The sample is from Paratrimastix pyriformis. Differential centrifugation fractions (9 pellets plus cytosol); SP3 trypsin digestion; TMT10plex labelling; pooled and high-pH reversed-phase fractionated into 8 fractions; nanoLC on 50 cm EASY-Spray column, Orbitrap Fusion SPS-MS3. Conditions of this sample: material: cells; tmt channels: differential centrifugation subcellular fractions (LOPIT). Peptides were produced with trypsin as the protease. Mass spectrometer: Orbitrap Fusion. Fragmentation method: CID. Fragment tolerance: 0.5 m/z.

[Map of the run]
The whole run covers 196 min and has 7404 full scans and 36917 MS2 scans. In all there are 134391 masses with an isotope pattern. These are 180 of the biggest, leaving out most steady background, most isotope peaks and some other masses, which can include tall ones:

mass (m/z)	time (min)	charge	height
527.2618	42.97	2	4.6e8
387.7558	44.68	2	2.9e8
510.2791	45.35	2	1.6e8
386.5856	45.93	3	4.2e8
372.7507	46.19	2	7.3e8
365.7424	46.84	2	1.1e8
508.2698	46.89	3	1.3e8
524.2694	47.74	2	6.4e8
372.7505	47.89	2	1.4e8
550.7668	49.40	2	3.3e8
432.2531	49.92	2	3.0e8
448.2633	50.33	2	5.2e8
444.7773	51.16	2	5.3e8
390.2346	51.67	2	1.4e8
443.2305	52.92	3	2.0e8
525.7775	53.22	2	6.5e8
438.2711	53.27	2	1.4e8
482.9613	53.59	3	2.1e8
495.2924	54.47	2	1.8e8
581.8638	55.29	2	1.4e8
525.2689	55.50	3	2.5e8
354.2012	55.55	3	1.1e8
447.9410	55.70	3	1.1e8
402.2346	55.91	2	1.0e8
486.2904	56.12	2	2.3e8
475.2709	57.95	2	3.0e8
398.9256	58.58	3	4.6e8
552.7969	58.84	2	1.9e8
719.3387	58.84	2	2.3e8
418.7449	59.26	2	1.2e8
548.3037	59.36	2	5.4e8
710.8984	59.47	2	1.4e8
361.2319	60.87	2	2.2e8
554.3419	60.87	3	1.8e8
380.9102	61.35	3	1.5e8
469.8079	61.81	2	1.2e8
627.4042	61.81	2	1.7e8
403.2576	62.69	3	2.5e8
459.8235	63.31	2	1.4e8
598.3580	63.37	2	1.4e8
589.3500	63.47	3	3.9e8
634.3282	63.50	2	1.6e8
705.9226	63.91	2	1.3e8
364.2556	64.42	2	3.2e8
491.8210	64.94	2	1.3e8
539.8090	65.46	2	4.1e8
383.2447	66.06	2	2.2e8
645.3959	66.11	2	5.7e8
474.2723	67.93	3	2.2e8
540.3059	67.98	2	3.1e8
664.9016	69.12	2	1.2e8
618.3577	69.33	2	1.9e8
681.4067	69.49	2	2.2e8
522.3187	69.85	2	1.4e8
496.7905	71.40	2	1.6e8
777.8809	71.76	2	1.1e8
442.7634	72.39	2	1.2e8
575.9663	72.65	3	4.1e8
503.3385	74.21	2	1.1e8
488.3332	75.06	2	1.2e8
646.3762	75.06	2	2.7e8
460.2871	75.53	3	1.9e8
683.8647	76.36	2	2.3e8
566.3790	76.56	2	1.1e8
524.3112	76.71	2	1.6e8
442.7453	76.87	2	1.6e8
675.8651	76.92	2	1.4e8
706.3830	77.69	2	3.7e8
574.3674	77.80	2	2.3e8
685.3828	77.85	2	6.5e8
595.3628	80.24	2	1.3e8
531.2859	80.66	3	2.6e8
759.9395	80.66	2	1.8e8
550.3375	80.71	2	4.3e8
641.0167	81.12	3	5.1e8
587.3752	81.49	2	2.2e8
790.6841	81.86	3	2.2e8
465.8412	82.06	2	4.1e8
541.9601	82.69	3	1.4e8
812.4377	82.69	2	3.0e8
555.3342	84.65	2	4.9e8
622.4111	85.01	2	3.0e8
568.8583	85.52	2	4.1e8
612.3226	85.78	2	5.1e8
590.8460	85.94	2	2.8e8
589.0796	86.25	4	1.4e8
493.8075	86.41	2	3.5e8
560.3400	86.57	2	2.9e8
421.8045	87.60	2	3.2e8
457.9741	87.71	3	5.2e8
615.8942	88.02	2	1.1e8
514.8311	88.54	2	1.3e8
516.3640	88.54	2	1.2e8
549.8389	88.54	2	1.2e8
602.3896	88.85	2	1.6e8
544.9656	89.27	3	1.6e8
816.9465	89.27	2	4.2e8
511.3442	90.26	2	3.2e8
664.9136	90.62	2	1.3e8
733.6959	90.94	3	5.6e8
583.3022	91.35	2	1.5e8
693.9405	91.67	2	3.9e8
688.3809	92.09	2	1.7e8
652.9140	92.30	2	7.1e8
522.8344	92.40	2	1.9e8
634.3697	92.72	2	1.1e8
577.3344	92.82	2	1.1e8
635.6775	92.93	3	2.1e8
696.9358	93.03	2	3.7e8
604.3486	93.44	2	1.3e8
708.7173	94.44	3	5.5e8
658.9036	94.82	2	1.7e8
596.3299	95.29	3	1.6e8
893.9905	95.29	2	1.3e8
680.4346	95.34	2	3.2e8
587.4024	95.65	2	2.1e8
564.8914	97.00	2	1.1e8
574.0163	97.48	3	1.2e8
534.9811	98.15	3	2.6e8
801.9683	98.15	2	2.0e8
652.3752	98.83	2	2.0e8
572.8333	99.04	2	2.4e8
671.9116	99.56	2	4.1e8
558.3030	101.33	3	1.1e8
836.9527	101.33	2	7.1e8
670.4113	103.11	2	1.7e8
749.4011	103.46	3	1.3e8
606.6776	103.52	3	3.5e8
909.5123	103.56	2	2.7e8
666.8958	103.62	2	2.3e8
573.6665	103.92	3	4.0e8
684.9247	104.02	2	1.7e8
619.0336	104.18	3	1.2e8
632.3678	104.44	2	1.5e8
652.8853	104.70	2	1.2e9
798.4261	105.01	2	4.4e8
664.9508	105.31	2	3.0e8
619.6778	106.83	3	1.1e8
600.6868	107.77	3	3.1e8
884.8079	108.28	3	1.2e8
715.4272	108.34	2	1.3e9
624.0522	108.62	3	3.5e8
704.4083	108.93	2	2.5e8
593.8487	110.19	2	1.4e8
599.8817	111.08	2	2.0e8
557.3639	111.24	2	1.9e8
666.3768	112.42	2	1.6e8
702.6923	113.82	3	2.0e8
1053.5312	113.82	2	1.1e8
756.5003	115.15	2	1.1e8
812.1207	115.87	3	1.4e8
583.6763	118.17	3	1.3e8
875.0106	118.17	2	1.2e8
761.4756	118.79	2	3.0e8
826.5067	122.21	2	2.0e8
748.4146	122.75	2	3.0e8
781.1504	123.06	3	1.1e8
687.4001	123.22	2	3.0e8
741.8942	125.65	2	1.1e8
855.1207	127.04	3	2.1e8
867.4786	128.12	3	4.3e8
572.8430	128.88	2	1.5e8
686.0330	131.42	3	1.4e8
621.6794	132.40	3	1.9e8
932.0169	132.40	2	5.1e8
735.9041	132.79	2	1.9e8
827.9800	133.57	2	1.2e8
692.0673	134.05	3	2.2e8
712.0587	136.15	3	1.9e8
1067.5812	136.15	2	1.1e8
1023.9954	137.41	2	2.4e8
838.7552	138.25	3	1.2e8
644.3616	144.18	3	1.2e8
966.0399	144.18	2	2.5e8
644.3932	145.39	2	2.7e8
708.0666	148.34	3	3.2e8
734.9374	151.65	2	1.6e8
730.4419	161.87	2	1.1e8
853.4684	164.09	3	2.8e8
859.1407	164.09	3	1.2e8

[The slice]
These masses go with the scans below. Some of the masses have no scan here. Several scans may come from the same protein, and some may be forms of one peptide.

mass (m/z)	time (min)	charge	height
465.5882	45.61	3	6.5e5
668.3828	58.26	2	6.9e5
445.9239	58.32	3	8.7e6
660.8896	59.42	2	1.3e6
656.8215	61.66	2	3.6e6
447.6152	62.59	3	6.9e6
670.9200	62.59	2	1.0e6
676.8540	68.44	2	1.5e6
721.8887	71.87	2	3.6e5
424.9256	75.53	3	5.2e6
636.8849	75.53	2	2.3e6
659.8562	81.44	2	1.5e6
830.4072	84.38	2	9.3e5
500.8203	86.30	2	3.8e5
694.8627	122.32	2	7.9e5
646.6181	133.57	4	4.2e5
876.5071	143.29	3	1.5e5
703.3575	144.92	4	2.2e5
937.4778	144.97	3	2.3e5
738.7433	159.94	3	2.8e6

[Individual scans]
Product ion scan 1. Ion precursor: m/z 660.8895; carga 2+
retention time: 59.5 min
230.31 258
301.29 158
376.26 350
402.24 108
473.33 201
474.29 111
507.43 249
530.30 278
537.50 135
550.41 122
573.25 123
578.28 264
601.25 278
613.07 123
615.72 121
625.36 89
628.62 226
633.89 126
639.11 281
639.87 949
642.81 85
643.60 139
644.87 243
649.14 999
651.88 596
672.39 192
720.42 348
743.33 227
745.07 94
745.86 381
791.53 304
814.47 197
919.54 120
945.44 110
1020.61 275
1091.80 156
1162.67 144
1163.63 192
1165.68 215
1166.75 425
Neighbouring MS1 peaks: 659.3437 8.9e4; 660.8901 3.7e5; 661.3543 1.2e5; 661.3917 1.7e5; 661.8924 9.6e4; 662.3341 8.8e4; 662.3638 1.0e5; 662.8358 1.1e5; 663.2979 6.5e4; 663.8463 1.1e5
Peptide: (+229.16)-ATQAAAAMK(+229.16)
How sure: firm
Identified fragments:
mz,ion
301.29,b1
376.26,y1
402.24,b2
507.43,y2
530.30,b3
578.28,y3
601.25,b4
649.14,y4
651.88,prec-H2O 2+
672.39,b5
720.42,y5
743.33,b6
791.53,y6
814.47,b7
919.54,y7
945.44,b8
1020.61,y8

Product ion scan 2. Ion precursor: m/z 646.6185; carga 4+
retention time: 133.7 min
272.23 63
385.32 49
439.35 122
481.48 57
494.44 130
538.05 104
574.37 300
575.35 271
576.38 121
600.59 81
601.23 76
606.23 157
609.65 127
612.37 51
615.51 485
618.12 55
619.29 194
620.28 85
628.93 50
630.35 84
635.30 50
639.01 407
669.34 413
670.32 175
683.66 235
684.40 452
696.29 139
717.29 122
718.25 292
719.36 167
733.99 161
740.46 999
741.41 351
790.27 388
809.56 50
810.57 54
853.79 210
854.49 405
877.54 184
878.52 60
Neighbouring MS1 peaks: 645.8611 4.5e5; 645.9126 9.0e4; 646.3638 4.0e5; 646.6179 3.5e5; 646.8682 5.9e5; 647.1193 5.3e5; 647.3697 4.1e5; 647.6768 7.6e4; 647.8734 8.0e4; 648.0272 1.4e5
Peptide: (+229.16)-K(+229.16)MNELYELVQHAGNIIPR
How sure: firm
Identified fragments:
mz,ion
272.23,y2
385.32,y3
439.35,y8 2+
538.05,b5 2+
612.37,y5
615.51,b11 3+
619.29,b6 2+
639.01,b12 3+
669.34,y6
670.32,y6 13C
696.29,b14 3+
733.99,b15 3+
740.46,y7
741.41,y7 13C
790.27,b9 2+
853.79,b10 2+
877.54,y8
878.52,y8 13C

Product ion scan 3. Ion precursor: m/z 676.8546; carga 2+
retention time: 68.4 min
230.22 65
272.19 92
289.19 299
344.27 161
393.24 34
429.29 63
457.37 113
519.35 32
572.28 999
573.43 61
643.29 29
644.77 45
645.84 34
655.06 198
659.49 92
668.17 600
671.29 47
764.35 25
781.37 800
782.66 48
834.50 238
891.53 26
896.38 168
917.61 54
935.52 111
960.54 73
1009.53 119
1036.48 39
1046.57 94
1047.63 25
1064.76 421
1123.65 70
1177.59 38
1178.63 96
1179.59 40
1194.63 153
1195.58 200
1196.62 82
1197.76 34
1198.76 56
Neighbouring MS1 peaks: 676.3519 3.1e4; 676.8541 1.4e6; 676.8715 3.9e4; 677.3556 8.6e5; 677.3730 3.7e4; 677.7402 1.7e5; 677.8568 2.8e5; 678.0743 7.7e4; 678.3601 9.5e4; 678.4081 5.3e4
Peptide: (+229.16)-NIDVYTENR
How sure: firm
Identified fragments:
mz,ion
272.19,y2-NH3
289.19,y2
344.27,b1
429.29,a2
457.37,b2
519.35,y4
572.28,b3
573.43,b3 13C
668.17,prec-H2O 2+
671.29,b4
764.35,y6-NH3
781.37,y6
834.50,b5
896.38,y7
917.61,b6-H2O
935.52,b6
1009.53,y8
1046.57,b7-H2O
1064.76,b7
1178.63,b8
1179.59,b8 13C

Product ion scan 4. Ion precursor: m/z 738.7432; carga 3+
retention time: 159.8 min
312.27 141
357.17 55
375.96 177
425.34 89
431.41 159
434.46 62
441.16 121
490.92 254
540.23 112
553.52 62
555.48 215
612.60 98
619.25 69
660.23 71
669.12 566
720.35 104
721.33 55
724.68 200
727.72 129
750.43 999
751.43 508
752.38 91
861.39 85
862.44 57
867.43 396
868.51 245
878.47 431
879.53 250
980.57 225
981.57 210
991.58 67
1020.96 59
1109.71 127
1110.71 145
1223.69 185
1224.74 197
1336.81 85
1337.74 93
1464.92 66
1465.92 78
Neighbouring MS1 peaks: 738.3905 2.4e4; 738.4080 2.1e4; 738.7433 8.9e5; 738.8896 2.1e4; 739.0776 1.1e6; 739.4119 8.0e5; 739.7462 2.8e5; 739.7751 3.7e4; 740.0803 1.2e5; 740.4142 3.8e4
Peptide: (+229.16)-LFETFLENIQPIVEHR
How sure: firm
Identified fragments:
mz,ion
312.27,y2
375.96,y6 2+
434.46,b5 2+
441.16,y3
490.92,b6 2+
540.23,y4
553.52,y9 2+
555.48,b7 2+
612.60,b8 2+
619.25,b3
669.12,b9 2+
720.35,b4
721.33,b4 13C
750.43,y6
751.43,y6 13C
861.39,y7-NH3
862.44,y7-NH3 13C
867.43,b5
868.51,b5 13C
878.47,y7
879.53,y7 13C
980.57,b6
991.58,y8
1020.96,b15 2+
1109.71,b7
1223.69,b8
1336.81,b9
1464.92,b10

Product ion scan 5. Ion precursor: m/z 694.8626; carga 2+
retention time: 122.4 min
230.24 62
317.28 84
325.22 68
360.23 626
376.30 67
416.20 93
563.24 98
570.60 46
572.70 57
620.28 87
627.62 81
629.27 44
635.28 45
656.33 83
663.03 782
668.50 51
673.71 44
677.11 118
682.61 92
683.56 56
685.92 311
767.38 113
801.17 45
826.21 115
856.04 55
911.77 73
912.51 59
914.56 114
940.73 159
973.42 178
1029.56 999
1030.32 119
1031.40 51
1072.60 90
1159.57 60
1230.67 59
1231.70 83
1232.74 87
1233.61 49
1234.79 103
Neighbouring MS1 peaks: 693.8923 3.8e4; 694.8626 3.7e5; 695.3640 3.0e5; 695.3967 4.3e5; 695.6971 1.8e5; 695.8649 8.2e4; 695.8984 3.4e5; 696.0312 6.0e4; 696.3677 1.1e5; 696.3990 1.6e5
Peptide: (+229.16)-SVFGFFDGQR
How sure: firm
Identified fragments:
mz,ion
317.28,b1
360.23,y3
376.30,y6-H2O 2+
416.20,b2
563.24,b3
620.28,b4
685.92,prec-H2O 2+
767.38,b5
826.21,y7
914.56,b6
973.42,y8
1029.56,b7
1072.60,y9

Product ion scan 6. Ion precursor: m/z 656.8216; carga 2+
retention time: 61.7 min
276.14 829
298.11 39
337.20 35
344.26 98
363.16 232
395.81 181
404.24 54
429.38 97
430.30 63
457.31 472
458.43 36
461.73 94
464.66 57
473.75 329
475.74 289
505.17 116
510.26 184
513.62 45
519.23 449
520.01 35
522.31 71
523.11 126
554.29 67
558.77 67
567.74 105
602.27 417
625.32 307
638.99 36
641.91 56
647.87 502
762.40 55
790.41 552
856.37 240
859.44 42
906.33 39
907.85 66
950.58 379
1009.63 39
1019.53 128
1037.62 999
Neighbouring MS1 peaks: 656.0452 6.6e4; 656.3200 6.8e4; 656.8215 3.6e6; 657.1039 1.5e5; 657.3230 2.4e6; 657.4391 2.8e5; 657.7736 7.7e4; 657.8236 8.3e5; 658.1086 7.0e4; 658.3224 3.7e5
Peptide: (+229.16)-NIPVHC(+57.02)SPC(+57.02)
How sure: firm
Identified fragments:
mz,ion
276.14,y2
344.26,b1
363.16,y3
395.81,b5 2+
429.38,a2
457.31,b2
458.43,b2 13C
475.74,b6 2+
505.17,y4-H2O
510.26,b7-H2O 2+
519.23,b7 2+
523.11,y4
554.29,b3
567.74,b8 2+
647.87,prec-H2O 2+
790.41,b5
856.37,y7
950.58,b6
1009.63,a7
1019.53,b7-H2O
1037.62,b7

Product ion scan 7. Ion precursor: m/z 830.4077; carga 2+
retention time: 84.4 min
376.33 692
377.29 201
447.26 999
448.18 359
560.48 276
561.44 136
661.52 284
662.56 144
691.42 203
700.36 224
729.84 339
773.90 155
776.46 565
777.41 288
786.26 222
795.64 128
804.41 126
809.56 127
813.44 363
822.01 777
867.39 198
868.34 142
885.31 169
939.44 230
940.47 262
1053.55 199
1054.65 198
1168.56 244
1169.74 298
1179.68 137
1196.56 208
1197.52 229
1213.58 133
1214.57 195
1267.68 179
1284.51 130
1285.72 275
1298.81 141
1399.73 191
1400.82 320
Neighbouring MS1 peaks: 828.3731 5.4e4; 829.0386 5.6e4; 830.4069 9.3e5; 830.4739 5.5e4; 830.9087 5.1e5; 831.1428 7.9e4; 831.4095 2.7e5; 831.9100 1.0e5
Peptide: NFTEDNYDTLAK(+229.16)
How sure: firm
Identified fragments:
mz,ion
376.33,y1
377.29,y1 13C
447.26,y2
448.18,y2 13C
560.48,y3
561.44,y3 13C
661.52,y4
662.56,y4 13C
776.46,y5
777.41,y5 13C
867.39,b7-NH3
868.34,b7-NH3 13C
939.44,y6
1053.55,y7
1168.56,y8
1196.56,b10-NH3
1213.58,b10
1284.51,b11

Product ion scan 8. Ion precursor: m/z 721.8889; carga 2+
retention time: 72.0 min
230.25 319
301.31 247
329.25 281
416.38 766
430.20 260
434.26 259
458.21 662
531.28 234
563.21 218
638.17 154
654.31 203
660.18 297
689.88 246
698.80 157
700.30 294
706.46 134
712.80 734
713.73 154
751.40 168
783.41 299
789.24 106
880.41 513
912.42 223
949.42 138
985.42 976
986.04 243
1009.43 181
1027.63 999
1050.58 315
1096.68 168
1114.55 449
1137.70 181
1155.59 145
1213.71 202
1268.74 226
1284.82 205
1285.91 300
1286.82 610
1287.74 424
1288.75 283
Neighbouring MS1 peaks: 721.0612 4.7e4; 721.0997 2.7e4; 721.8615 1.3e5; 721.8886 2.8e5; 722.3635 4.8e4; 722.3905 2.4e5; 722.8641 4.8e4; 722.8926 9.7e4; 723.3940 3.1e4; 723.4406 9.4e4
Peptide: (+229.16)-VEPVEEDQIR
How sure: firm
Identified fragments:
mz,ion
301.31,a1
329.25,b1
416.38,y3
430.20,a2
458.21,b2
531.28,y4
654.31,b4
660.18,y5
712.80,prec-H2O 2+
783.41,b5
789.24,y6
912.42,b6
985.42,y8
1009.43,b7-H2O
1027.63,b7
1114.55,y9
1137.70,b8-H2O
1155.59,b8
1268.74,b9

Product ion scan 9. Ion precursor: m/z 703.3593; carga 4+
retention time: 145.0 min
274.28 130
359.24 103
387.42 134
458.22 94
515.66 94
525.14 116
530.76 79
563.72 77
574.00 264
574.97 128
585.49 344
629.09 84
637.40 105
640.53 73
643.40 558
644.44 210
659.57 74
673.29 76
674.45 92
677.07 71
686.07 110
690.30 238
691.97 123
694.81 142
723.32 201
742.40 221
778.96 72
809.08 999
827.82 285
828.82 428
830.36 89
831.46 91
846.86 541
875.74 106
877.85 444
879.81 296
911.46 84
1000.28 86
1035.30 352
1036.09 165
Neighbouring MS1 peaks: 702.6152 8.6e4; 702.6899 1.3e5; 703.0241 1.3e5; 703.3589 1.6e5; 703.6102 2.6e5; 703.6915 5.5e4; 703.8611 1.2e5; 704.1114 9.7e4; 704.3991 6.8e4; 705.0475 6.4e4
Peptide: (+229.16)-AQC(+57.02)ALDAEHLGC(+57.02)VVEDAVGQALVR
How sure: good
Identified fragments:
mz,ion
274.28,y2
387.42,y3
458.22,y4
643.40,y6
644.44,y6 13C
742.40,y7
827.82,b13 2+
877.85,b14 2+
911.46,y9-NH3
1035.30,b17 2+

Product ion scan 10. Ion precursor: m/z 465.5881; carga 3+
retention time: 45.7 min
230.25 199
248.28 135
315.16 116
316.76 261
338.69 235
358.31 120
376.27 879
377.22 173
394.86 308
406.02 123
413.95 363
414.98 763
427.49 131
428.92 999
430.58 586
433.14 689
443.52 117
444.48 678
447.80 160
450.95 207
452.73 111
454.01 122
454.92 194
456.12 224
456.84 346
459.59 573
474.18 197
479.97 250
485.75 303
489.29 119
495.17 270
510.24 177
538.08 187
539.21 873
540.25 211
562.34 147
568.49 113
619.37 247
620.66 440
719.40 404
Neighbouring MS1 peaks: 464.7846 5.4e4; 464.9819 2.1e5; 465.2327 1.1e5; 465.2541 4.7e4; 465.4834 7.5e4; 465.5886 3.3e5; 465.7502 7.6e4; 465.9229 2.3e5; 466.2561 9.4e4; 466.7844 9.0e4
Peptide: (+229.16)-TVC(+57.02)EHYK(+229.16)
How sure: tentative
Identified fragments:
mz,ion
338.69,y3 2+
358.31,y1-H2O
376.27,y1
377.22,y1 13C
428.92,b5 2+
459.59,prec-H2O 3+
510.24,b6 2+
539.21,y2
540.25,y2 13C
562.34,a3
719.40,b4

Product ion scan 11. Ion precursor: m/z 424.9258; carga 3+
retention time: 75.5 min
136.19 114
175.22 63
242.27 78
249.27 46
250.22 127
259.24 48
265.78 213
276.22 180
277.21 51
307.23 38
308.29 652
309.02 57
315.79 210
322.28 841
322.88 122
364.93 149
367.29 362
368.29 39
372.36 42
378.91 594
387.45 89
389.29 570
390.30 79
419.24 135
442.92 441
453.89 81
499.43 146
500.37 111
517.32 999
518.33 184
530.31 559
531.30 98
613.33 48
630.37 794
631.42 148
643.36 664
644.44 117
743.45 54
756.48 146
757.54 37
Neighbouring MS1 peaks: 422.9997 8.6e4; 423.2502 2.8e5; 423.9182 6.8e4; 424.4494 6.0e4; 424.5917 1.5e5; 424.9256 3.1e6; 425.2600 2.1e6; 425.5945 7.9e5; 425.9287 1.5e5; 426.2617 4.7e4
Peptide: (+229.16)-HYLLQLTR
How sure: firm
Identified fragments:
mz,ion
136.19,imm Y
175.22,y1
250.22,y4-H2O 2+
265.78,b2 2+
276.22,y2
315.79,y5 2+
322.28,b3 2+
367.29,b1
368.29,b1 13C
378.91,b4 2+
389.29,y3
390.30,y3 13C
419.24,prec-H2O 3+
442.92,b5 2+
453.89,y7 2+
499.43,b6 2+
517.32,y4
518.33,y4 13C
530.31,b2
531.30,b2 13C
613.33,y5-NH3
630.37,y5
631.42,y5 13C
643.36,b3
644.44,b3 13C
743.45,y6
756.48,b4
757.54,b4 13C

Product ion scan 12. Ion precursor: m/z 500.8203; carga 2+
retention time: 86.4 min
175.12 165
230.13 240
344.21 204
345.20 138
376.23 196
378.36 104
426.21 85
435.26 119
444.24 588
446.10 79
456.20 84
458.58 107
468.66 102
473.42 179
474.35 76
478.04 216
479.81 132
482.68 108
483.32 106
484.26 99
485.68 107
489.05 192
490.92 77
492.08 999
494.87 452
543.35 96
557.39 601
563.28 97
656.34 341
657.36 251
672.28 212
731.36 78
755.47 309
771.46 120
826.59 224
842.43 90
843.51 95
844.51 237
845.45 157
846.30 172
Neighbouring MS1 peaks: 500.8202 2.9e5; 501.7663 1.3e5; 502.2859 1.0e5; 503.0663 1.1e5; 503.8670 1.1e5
Peptide: (+229.16)-VDVLVAR
How sure: good
Identified fragments:
mz,ion
175.12,y1
345.20,y3
426.21,b2-H2O
444.24,b2
492.08,prec-H2O 2+
543.35,b3
557.39,y5
656.34,b4
672.28,y6
755.47,b5
826.59,b6

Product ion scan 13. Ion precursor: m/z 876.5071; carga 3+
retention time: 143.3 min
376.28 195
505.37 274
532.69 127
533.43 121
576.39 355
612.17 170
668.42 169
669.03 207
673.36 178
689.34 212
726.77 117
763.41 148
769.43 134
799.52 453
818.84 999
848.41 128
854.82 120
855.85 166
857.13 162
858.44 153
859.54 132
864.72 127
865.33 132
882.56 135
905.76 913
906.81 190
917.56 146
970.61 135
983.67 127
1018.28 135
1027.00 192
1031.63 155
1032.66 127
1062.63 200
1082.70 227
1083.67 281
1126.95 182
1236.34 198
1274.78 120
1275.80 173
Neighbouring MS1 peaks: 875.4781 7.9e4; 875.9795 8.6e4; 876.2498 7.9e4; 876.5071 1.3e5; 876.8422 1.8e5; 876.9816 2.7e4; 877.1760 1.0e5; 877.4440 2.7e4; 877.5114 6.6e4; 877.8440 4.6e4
Peptide: unknown

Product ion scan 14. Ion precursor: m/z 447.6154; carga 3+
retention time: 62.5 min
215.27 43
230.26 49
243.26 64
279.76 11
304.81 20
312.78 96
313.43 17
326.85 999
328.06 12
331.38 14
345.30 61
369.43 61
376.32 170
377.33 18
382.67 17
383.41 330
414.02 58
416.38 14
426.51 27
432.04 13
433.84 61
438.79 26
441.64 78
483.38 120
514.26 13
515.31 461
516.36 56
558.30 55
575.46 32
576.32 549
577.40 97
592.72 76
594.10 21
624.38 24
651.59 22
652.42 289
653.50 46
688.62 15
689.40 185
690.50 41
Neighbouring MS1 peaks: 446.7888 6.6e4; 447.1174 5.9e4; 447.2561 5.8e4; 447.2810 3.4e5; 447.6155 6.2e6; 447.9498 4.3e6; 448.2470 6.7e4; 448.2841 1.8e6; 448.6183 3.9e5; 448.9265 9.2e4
Peptide: (+229.16)-TLAHLEAK(+229.16)
How sure: firm
Identified fragments:
mz,ion
326.85,b4 2+
345.30,y4 2+
376.32,y1
377.33,y1 13C
383.41,b5 2+
483.38,b7 2+
515.31,b3
516.36,b3 13C
558.30,y3-H2O
576.32,y3
577.40,y3 13C
652.42,b4
653.50,b4 13C
689.40,y4
690.50,y4 13C

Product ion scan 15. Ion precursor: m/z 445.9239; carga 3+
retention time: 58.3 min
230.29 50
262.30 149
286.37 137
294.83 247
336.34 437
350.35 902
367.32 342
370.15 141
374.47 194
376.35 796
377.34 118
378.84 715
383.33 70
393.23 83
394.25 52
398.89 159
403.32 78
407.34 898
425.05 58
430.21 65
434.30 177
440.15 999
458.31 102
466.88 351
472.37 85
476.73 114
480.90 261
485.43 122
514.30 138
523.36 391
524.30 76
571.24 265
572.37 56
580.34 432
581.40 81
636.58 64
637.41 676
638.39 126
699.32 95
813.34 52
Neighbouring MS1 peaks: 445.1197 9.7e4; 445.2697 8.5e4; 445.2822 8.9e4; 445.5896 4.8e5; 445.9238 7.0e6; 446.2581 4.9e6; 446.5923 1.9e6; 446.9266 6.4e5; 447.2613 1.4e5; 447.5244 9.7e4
Peptide: (+229.16)-HFGQGGFK(+229.16)
How sure: firm
Identified fragments:
mz,ion
262.30,y2 2+
286.37,b3 2+
350.35,b4 2+
367.32,b1
376.35,y1
377.34,y1 13C
378.84,b5 2+
383.33,y5 2+
407.34,b6 2+
440.15,prec-H2O 3+
480.90,b7 2+
485.43,y7 2+
514.30,b2
523.36,y2
524.30,y2 13C
571.24,b3
572.37,b3 13C
580.34,y3
581.40,y3 13C
637.41,y4
638.39,y4 13C
699.32,b4
813.34,b6

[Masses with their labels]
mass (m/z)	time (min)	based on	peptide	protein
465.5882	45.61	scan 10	(+229.16)-TVC(+57.02)EHYK(+229.16) (uncertain)	Hydrocephalus-inducing protein (A0ABQ8UWF2), if the peptide is right
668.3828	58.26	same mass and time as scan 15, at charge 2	(+229.16)-HFGQGGFK(+229.16)	Vacuolar protein sorting-associated protein 35 (A0ABQ8U1U7)
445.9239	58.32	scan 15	(+229.16)-HFGQGGFK(+229.16)	Vacuolar protein sorting-associated protein 35 (A0ABQ8U1U7)
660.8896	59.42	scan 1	(+229.16)-ATQAAAAMK(+229.16)	40S ribosomal protein S11 (A0ABQ8UUB4)
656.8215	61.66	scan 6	(+229.16)-NIPVHC(+57.02)SPC(+57.02)	40S ribosomal protein S11 (A0ABQ8UUB4)
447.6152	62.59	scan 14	(+229.16)-TLAHLEAK(+229.16)	Vacuolar protein sorting-associated protein 35 (A0ABQ8U1U7)
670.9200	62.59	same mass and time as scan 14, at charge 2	(+229.16)-TLAHLEAK(+229.16)	Vacuolar protein sorting-associated protein 35 (A0ABQ8U1U7)
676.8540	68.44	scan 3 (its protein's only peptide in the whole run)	(+229.16)-NIDVYTENR	Phosphatidylserine decarboxylase (A0ABQ8U6L2) (rests on one peptide)
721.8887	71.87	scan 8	(+229.16)-VEPVEEDQIR	Vacuolar protein sorting-associated protein 35 (A0ABQ8U1U7)
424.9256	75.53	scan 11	(+229.16)-HYLLQLTR	Vacuolar protein sorting-associated protein 35 (A0ABQ8U1U7)
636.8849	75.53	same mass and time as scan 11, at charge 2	(+229.16)-HYLLQLTR	Vacuolar protein sorting-associated protein 35 (A0ABQ8U1U7)
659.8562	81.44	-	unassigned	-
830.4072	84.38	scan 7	NFTEDNYDTLAK(+229.16)	Vacuolar protein sorting-associated protein 35 (A0ABQ8U1U7)
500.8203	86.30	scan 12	(+229.16)-VDVLVAR	Nucleoprotein TPR (A0ABQ8UKC9)
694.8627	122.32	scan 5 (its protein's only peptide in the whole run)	(+229.16)-SVFGFFDGQR	EF-hand domain-containing protein (A0ABQ8U7M8) (rests on one peptide)
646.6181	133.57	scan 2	(+229.16)-K(+229.16)MNELYELVQHAGNIIPR	Vacuolar protein sorting-associated protein 35 (A0ABQ8U1U7)
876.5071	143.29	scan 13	unassigned	-
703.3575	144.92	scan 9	(+229.16)-AQC(+57.02)ALDAEHLGC(+57.02)VVEDAVGQALVR	Nucleoprotein TPR (A0ABQ8UKC9)
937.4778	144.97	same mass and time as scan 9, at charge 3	(+229.16)-AQC(+57.02)ALDAEHLGC(+57.02)VVEDAVGQALVR	Nucleoprotein TPR (A0ABQ8UKC9)
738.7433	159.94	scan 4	(+229.16)-LFETFLENIQPIVEHR	Vacuolar protein sorting-associated protein 35 (A0ABQ8U1U7)

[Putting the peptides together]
- Scans 1 and 6: 2 peptides of 40S ribosomal protein S11 (PAPYR_2802, A0ABQ8UUB4). These scans cover residues 8-16 and 128-136 of its 177 residues.
- Scans 2, 4, 7, 8, 11, 14 and 15: 7 peptides of Vacuolar protein sorting-associated protein 35 (PAPYR_12477, A0ABQ8U1U7). These scans cover residues 19-28, 104-121, 165-172, 297-304, 335-350, 542-549 and 671-682 of its 834 residues.
- Scans 9 and 12: 2 peptides of Nucleoprotein TPR (PAPYR_4421, A0ABQ8UKC9). These scans cover residues 1020-1043 and 1431-1437 of its 2478 residues.